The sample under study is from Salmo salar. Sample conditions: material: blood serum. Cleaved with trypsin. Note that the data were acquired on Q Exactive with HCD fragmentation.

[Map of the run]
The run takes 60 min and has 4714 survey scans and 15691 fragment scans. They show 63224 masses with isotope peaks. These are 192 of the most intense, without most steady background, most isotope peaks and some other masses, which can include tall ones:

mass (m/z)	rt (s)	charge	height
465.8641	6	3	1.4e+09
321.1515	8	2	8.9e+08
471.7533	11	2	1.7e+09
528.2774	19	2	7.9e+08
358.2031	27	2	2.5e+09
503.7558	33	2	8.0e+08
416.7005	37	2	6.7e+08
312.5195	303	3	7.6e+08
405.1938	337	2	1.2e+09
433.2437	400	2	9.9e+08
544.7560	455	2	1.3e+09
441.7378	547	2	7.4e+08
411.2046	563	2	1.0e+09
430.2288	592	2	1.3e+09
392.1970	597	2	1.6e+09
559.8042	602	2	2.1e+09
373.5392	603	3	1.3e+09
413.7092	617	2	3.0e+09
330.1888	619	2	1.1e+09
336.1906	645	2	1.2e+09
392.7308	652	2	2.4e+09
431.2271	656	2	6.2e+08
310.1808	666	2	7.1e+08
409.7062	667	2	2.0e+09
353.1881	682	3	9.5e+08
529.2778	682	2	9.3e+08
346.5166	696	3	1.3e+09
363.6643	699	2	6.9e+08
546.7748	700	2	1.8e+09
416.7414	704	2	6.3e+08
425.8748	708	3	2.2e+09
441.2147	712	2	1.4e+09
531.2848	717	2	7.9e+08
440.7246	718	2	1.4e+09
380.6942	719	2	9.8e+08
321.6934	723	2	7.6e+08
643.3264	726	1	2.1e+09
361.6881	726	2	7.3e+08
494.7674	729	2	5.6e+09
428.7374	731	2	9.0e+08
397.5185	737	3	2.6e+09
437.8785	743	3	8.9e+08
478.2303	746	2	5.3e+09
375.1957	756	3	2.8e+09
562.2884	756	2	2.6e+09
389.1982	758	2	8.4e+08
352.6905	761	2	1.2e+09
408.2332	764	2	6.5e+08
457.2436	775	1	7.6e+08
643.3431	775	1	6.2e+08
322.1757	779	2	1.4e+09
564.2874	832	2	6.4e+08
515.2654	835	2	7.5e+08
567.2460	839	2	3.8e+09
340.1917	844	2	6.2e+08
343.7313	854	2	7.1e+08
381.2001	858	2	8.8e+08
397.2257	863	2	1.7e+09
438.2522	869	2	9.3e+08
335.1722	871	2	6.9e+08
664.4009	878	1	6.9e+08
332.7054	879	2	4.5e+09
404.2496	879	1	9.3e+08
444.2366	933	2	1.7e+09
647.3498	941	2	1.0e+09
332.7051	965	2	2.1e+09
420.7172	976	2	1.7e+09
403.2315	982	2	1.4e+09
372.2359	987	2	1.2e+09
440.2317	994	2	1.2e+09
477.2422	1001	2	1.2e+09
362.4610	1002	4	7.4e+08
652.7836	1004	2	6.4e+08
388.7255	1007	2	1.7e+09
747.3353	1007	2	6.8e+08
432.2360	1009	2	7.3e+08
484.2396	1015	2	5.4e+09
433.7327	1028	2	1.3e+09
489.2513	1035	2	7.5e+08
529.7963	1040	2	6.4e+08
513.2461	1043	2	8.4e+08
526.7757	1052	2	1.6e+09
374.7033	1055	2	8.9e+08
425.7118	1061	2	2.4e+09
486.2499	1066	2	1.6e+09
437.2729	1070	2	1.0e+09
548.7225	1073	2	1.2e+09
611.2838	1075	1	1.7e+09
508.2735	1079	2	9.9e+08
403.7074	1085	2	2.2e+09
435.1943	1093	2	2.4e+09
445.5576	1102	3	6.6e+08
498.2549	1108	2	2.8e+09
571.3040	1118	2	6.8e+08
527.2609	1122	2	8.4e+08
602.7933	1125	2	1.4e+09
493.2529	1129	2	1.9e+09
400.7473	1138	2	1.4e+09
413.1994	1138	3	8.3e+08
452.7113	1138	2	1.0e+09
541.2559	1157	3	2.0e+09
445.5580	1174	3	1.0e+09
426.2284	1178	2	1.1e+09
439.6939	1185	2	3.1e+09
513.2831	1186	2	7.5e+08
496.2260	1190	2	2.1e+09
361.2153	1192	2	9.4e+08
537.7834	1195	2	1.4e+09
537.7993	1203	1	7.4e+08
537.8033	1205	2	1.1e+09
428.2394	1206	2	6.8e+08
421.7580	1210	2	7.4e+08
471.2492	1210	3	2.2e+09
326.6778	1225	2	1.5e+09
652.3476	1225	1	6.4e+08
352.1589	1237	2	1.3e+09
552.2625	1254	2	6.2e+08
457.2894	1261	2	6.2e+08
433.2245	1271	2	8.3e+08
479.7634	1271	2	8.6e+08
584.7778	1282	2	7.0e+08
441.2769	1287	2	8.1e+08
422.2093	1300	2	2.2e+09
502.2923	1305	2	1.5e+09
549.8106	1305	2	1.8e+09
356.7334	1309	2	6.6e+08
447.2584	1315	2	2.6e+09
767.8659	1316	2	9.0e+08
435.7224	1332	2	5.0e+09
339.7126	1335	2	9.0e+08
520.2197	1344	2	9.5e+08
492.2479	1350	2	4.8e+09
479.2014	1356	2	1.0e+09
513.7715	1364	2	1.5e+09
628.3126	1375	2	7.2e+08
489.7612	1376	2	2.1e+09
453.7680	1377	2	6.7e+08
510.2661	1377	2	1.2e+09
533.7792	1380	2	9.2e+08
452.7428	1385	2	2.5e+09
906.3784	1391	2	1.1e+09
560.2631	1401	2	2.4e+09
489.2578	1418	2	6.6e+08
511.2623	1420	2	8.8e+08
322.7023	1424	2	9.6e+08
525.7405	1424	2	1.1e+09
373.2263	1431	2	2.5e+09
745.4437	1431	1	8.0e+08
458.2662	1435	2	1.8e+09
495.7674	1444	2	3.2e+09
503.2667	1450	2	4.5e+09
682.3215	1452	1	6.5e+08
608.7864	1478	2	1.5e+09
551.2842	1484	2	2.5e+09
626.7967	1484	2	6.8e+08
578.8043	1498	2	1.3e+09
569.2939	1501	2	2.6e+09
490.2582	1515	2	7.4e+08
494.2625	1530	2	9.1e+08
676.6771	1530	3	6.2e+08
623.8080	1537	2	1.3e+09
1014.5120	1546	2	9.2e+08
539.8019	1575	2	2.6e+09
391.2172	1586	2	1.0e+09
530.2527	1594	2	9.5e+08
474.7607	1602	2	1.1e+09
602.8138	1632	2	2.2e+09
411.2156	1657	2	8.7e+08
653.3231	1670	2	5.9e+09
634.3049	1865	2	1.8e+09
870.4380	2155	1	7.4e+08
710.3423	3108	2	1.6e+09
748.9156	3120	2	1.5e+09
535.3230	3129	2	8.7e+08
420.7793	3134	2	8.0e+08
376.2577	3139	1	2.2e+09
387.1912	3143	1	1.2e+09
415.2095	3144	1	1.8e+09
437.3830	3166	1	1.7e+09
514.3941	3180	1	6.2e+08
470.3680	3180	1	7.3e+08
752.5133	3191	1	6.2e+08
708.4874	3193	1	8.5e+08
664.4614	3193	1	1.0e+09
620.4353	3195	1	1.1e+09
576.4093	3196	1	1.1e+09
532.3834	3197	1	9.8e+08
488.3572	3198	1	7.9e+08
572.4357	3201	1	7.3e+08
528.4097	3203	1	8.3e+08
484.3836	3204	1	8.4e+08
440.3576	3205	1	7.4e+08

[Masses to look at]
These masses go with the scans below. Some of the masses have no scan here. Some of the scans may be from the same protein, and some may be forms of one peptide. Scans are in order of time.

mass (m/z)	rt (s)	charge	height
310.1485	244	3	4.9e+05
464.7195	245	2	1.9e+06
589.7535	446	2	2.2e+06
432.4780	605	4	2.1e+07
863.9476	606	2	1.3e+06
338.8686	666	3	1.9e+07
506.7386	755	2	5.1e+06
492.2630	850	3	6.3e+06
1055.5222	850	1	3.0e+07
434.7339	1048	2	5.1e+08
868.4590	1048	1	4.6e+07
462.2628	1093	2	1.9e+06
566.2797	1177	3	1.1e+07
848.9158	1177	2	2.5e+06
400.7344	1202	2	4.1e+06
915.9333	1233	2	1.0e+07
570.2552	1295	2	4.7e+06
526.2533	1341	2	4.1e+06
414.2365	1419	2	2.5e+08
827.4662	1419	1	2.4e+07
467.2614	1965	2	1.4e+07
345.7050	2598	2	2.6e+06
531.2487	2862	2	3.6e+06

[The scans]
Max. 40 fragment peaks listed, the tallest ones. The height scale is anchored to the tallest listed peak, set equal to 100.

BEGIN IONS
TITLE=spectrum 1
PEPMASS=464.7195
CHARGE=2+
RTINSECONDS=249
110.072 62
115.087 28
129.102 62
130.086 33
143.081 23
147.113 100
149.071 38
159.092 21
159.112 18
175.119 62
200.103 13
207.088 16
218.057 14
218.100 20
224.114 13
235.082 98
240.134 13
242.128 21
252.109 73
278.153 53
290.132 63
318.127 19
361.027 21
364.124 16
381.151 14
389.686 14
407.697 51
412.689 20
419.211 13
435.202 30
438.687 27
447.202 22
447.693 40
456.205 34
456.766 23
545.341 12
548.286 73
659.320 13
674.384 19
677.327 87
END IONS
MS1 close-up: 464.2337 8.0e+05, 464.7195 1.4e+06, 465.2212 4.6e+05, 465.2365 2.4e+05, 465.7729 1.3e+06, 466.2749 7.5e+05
Peak assignments:
ion	m/z
y1+	175.119
y3+	435.202
y4+	548.286
y5+	677.327
y6++	407.697
b2+	252.109
b3+	381.151
y5-H2O+	659.320
b2-NH3+	235.082
b3-NH3+	364.124
a2+	224.114
precursor-NH3++	456.205
H immonium	110.072
Proposed sequence: NHEIMER, confident

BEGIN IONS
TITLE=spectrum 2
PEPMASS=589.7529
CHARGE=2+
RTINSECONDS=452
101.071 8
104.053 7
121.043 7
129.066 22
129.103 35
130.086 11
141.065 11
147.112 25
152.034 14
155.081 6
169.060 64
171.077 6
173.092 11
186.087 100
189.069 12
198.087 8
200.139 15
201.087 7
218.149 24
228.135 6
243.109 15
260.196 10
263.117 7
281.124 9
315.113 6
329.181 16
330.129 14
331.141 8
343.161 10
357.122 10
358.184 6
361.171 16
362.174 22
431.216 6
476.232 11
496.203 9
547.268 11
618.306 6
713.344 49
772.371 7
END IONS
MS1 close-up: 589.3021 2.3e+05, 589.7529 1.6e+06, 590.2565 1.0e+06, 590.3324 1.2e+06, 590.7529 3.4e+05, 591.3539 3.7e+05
Peak assignments: no assignments
Proposed sequence: no confident match

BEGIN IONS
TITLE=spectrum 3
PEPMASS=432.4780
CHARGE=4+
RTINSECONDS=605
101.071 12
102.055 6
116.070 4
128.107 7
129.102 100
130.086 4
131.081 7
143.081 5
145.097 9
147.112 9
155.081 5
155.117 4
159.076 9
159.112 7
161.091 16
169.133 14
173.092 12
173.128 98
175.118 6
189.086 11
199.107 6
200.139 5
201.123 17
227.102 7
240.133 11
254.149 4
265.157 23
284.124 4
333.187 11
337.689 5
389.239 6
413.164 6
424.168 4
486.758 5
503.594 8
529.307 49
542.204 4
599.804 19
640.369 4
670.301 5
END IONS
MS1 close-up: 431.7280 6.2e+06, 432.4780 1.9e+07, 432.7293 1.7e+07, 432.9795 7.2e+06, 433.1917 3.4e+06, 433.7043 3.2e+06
Peak assignments:
ion	m/z
y1+	175.118
y3+	333.187
y9++	486.758
b2+	201.123
b11++	599.804
y6-NH3+	640.369
a2+	173.128
int TG-CO	131.081
int TG	159.076
int PE-CO	199.107
int AK	200.139
int PE	227.102
int PEG	284.124
int PEGE	413.164
int PEGEE	542.204
int PEGEEK	670.301
E immonium	102.055
Proposed sequence: TVEAKPEGEEKPVTGR, probable

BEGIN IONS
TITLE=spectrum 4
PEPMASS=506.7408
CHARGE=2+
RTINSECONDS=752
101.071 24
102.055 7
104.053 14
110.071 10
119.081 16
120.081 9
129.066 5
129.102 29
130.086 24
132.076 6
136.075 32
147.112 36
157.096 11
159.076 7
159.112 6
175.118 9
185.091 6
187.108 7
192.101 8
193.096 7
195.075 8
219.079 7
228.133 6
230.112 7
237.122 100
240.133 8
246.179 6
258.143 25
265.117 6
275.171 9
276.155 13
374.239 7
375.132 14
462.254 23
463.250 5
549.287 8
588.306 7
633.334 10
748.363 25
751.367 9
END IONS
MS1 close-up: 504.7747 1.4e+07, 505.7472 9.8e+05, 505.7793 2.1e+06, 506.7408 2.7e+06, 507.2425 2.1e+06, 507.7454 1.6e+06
Peak assignments:
ion	m/z
y1+	147.112
y2+	275.171
y3+	374.239
y5+	633.334
y6+	748.363
b2+	265.117
y1-H2O+	129.102
y1-NH3+	130.086
y2-NH3+	258.143
a2+	237.122
int QV	228.133
int DMQ	375.132
Q immonium	101.071
M immonium	104.053
Y immonium	136.075
Proposed sequence: TYDMQVQK, confident

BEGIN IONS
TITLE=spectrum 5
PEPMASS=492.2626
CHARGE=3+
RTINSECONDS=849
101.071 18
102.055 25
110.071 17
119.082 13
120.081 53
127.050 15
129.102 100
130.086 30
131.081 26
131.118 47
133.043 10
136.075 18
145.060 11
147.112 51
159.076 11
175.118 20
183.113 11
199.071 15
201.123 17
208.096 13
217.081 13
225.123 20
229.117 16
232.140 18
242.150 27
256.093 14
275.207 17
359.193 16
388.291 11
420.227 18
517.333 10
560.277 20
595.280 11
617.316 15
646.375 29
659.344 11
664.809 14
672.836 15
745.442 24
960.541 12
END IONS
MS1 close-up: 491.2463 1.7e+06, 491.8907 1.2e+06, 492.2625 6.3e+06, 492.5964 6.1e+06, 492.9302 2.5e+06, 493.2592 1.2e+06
Peak assignments:
ion	m/z
y1+	147.112
y2+	275.207
y3+	388.291
y4+	517.333
y5+	646.375
y6+	745.442
y8+	960.541
y11++	617.316
b2+	242.150
y1-H2O+	129.102
y1-NH3+	130.086
y12-NH3++	672.836
b2-NH3+	225.123
Q immonium	101.071
E immonium	102.055
Proposed sequence: LQGSESQVEELKK, confident

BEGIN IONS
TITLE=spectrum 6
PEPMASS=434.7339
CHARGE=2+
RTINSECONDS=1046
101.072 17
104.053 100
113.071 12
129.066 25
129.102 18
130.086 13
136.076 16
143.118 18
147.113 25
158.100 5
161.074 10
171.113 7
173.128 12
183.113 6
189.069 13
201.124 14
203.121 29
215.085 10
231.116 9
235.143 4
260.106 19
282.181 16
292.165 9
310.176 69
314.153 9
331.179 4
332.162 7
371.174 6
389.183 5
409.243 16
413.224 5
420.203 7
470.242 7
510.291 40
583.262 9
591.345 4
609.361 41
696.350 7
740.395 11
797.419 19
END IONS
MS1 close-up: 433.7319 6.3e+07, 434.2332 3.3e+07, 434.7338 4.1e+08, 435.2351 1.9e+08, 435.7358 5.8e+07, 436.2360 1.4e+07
Peak assignments:
ion	m/z
y1+	147.113
y2+	310.176
y3+	409.243
y4+	510.291
y5+	609.361
y6+	740.395
y7+	797.419
b2+	129.066
b3+	260.106
y1-H2O+	129.102
y1-NH3+	130.086
y2-H2O+	292.165
y5-H2O+	591.345
a2+	101.072
int GM-CO	161.074
int VT-CO	173.128
int VT-H2O	183.113
int GM	189.069
int VT	201.124
int MV-CO	203.121
int MV	231.116
int MVT-H2O	314.153
int MVT	332.162
int GMVT	389.183
M immonium	104.053
Y immonium	136.076
Proposed sequence: AGMVTVYK, confident

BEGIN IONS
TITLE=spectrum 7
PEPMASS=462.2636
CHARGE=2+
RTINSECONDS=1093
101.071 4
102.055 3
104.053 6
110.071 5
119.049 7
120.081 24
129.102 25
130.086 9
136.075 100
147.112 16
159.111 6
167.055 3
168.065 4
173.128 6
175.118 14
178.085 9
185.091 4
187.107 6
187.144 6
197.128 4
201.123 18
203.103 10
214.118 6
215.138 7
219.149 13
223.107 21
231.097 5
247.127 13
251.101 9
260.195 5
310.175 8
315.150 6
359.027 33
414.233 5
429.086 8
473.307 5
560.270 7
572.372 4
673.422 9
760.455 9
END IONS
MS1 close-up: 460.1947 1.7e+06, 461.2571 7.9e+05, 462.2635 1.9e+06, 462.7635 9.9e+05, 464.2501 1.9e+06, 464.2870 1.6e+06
Peak assignments:
ion	m/z
y1+	147.112
y2+	260.195
y4+	473.307
y5+	572.372
y6+	673.422
y7+	760.455
b2+	251.101
y1-H2O+	129.102
y1-NH3+	130.086
a2+	223.107
int TV-CO	173.128
int TV	201.123
int VN	214.118
int TVNV	414.233
Y immonium	136.075
Proposed sequence: YSTVNVIK, confident

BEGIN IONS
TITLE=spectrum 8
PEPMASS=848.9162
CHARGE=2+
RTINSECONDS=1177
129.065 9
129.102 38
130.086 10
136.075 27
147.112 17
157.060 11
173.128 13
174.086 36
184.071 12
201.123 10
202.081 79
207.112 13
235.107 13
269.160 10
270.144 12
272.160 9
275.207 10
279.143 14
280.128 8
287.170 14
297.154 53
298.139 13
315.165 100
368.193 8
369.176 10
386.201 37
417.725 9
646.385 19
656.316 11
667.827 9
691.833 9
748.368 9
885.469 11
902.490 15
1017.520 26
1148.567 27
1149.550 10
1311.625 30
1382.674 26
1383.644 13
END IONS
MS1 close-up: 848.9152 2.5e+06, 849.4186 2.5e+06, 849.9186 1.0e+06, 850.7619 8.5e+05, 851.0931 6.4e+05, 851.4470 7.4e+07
Peak assignments:
ion	m/z
y1+	147.112
y2+	275.207
y6+	646.385
y8+	902.490
y9+	1017.520
y10+	1148.567
y11+	1311.625
y11++	656.316
y12+	1382.674
y12++	691.833
y13++	748.368
b2+	202.081
b3+	315.165
b4+	386.201
y1-H2O+	129.102
y1-NH3+	130.086
y8-NH3+	885.469
b2-H2O+	184.071
b3-H2O+	297.154
b3-NH3+	298.139
b4-H2O+	368.193
b4-NH3+	369.176
a2+	174.086
a3+	287.170
int SI-CO	173.128
int SI	201.123
int AY-CO	207.112
int AY	235.107
int SIA	272.160
Y immonium	136.075
Proposed sequence: NSIAYMDQQSGNLKK, confident

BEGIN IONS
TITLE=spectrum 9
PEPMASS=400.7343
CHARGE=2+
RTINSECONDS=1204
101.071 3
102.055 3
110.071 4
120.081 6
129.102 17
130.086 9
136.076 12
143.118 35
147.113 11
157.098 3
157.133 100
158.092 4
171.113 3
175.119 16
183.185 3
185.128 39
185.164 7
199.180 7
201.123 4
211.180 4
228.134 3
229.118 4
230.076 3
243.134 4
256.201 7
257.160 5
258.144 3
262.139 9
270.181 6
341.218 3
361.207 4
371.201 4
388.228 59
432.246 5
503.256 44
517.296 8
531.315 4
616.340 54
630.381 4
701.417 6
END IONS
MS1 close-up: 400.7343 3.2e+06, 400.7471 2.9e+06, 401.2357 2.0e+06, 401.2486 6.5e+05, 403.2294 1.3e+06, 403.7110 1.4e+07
Peak assignments:
ion	m/z
y1+	175.119
y4+	388.228
y5+	503.256
y6+	616.340
b2+	185.128
y1-NH3+	158.092
y2-NH3+	257.160
y4-NH3+	371.201
a2+	157.133
int GV-CO	129.102
int GV	157.098
int LN(+0.98)-CO	201.123
int LN(+0.98)	229.118
int N(+0.98)GG	230.076
Proposed sequence: ALLN(+0.98)GGVR, confident

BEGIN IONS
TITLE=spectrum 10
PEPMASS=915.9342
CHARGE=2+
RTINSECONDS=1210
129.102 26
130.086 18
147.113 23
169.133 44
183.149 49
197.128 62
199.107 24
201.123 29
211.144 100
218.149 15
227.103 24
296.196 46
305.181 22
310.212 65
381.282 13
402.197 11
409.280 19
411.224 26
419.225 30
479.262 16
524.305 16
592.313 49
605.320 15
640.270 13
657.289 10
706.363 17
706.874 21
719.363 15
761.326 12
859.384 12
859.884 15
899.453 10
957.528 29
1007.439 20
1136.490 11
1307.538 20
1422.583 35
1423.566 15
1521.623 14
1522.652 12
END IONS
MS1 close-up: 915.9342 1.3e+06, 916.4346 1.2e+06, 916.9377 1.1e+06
Peak assignments:
ion	m/z
y1+	147.113
y2+	218.149
y3+	305.181
y4+	419.225
y6+	605.320
y7+	719.363
y9+	1007.439
y10+	1136.490
y12+	1307.538
y13+	1422.583
y14+	1521.623
y14++	761.326
y16++	859.384
b2+	211.144
b3+	310.212
b4+	409.280
b5+	524.305
y1-H2O+	129.102
y1-NH3+	130.086
y2-NH3+	201.123
y4-NH3+	402.197
a2+	183.149
a4+	381.282
int PV-CO	169.133
int PV	197.128
int PVV	296.196
int PVVD	411.224
y16++ isotope	859.884
Proposed sequence: LPVVDGNEC(+57.02)QNSVNSAK, confident

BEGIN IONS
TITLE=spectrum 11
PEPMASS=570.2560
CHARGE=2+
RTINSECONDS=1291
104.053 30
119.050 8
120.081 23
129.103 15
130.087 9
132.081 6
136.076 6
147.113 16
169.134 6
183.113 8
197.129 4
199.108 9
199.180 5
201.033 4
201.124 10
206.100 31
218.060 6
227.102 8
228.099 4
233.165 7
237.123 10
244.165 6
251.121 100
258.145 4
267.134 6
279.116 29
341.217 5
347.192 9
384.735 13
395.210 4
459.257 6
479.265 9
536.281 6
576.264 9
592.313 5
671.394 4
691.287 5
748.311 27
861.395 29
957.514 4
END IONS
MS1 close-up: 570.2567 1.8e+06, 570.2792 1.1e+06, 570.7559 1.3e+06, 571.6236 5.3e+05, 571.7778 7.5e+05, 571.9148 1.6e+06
Peak assignments:
ion	m/z
y1+	147.113
y3+	347.192
y5+	576.264
y6+	691.287
y7+	748.311
y8+	861.395
b2+	279.116
y1-H2O+	129.103
y1-NH3+	130.087
y2-H2O+	258.145
a2+	251.121
M immonium	104.053
F immonium	120.081
Proposed sequence: MFLGDNDAEK, confident

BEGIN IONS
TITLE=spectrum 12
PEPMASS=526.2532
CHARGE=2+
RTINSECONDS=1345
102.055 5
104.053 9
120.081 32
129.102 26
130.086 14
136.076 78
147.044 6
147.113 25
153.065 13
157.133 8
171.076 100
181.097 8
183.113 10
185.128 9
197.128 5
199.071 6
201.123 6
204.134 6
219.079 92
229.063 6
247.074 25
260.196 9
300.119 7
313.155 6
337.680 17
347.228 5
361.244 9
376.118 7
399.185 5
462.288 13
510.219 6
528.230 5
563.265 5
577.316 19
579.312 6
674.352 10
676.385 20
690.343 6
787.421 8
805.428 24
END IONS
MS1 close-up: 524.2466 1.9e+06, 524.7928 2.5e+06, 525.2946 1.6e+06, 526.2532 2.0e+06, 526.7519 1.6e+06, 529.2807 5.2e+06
Peak assignments:
ion	m/z
y1+	147.113
y2+	260.196
y3+	361.244
y4+	462.288
y5+	577.316
y6+	676.385
y7+	805.428
b2+	247.074
b3+	376.118
y1-H2O+	129.102
y1-NH3+	130.086
y7-H2O+	787.421
b2-H2O+	229.063
a2+	219.079
E immonium	102.055
M immonium	104.053
Proposed sequence: DMEVDTTLK, confident

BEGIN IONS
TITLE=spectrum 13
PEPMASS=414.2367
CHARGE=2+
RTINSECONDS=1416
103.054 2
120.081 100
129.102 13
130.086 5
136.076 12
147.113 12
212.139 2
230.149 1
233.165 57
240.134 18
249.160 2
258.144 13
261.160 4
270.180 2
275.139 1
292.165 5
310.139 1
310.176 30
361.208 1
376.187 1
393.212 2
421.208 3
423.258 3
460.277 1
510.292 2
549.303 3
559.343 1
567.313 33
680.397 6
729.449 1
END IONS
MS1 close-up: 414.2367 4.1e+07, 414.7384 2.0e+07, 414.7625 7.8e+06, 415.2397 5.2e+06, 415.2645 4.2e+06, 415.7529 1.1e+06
Peak assignments:
ion	m/z
y1+	147.113
y2+	310.176
y3+	423.258
y4+	510.292
y5+	567.313
y6+	680.397
b2+	261.160
y1-H2O+	129.102
y1-NH3+	130.086
y2-H2O+	292.165
y5-H2O+	549.303
a2+	233.165
int IGS-H2O	240.134
int IGS	258.144
int GSIY	421.208
F immonium	120.081
Y immonium	136.076
Proposed sequence: FIGSIYK, confident
Probable second peptide in the scan: VGLVVVDK, 2+, precursor 414.76. Ions: b3+ 270.180, y3+ 361.208, y4+ 460.277, y5+ 559.343, y7+ 729.449

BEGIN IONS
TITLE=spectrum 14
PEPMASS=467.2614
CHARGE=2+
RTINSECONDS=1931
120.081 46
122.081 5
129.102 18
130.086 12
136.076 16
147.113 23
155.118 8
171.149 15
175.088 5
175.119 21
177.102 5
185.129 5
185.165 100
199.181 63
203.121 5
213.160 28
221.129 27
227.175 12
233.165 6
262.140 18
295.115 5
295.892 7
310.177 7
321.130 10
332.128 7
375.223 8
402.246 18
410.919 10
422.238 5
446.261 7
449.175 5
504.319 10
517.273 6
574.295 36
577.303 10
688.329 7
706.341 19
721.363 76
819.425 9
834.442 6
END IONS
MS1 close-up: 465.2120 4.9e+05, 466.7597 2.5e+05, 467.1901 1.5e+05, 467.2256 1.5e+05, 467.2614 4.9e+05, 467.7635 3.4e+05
Peak assignments:
ion	m/z
y1+	175.119
y3+	402.246
y4+	517.273
y5+	574.295
y6+	721.363
y7+	834.442
b2+	213.160
a2+	185.165
F immonium	120.081
Proposed sequence: VLFGDNLR, confident

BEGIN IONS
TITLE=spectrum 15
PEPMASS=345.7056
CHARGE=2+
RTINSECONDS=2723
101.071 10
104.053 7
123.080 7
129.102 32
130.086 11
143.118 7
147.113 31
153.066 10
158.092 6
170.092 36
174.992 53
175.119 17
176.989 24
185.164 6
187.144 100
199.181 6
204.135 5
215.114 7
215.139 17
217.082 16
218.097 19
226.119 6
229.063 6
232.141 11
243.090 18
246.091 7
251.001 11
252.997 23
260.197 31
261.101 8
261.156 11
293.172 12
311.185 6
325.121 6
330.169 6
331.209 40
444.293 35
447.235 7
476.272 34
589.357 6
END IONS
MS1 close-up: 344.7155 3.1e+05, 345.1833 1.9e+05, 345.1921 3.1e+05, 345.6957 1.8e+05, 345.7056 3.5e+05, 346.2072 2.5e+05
Peak assignments: no assignments
Proposed sequence: unassigned

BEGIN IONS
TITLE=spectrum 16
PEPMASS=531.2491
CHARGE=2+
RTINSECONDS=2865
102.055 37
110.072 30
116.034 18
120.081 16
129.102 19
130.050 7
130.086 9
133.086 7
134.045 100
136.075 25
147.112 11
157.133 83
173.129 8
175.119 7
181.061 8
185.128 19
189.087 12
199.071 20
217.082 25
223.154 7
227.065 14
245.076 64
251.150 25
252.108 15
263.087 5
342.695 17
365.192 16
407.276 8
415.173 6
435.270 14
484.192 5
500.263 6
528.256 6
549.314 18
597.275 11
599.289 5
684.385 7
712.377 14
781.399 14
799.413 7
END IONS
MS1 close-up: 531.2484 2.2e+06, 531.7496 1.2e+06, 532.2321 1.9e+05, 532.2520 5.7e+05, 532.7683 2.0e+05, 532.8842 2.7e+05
Peak assignments: no assignments
Proposed sequence: not identified

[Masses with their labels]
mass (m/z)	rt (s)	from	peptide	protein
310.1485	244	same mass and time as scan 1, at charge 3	NHEIMER	ferroxidase (A0A1S3NXF1)
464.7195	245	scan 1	NHEIMER	ferroxidase (A0A1S3NXF1)
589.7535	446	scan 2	unassigned	-
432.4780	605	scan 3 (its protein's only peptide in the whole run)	TVEAKPEGEEKPVTGR	selenop (rests on one peptide)
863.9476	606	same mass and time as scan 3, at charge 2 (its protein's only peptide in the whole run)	TVEAKPEGEEKPVTGR	selenop (rests on one peptide)
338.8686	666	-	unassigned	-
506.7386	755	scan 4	TYDMQVQK	vwf
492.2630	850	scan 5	LQGSESQVEELKK	Complement C1q-like protein 2 (A0A1S3KZ01)
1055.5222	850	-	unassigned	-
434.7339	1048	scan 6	AGMVTVYK	ferroxidase (A0A1S3KL83)
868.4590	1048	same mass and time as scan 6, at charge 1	AGMVTVYK	ferroxidase (A0A1S3KL83)
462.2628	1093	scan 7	YSTVNVIK	ferroxidase (A0A1S3KL83)
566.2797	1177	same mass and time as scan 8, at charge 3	NSIAYMDQQSGNLKK	Collagen alpha-1(I) chain (A0A1S3R8F9)
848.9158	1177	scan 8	NSIAYMDQQSGNLKK	Collagen alpha-1(I) chain (A0A1S3R8F9)
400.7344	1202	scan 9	ALLN(+0.98)GGVR	c1r
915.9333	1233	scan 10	LPVVDGNEC(+57.02)QNSVNSAK	c1r
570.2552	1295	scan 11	MFLGDNDAEK	a variant or close relative of c1r
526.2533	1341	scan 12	DMEVDTTLK	a variant or close relative of Collagen alpha-1(I) chain (A0A1S3R8F9)
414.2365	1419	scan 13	FIGSIYK	ferroxidase (A0A1S3KL83)
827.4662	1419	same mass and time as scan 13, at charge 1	FIGSIYK	ferroxidase (A0A1S3KL83)
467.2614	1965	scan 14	VLFGDNLR	vwf
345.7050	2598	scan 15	unassigned	-
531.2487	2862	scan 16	unassigned	-

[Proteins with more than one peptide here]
- Scans 4 and 14: 2 peptides of von Willebrand factor (vwf, A0ABM3CDC4). These scans cover residues 491-498 and 1320-1327 of its 2891 residues.
- Scans 6, 7 and 13: 3 peptides of ferroxidase (cp, A0A1S3KL83). These scans cover residues 828-834, 934-941 and 1104-1111 of its 1122 residues.
- Scans 8 and 12: 2 peptides of Collagen alpha-1(I) chain (LOC106600852, A0A1S3R8F9) or of its close relatives.
- Scans 9, 10 and 11: 3 peptides of complement subcomponent C1r (c1r, A0ABM3DC40) or of its close relatives.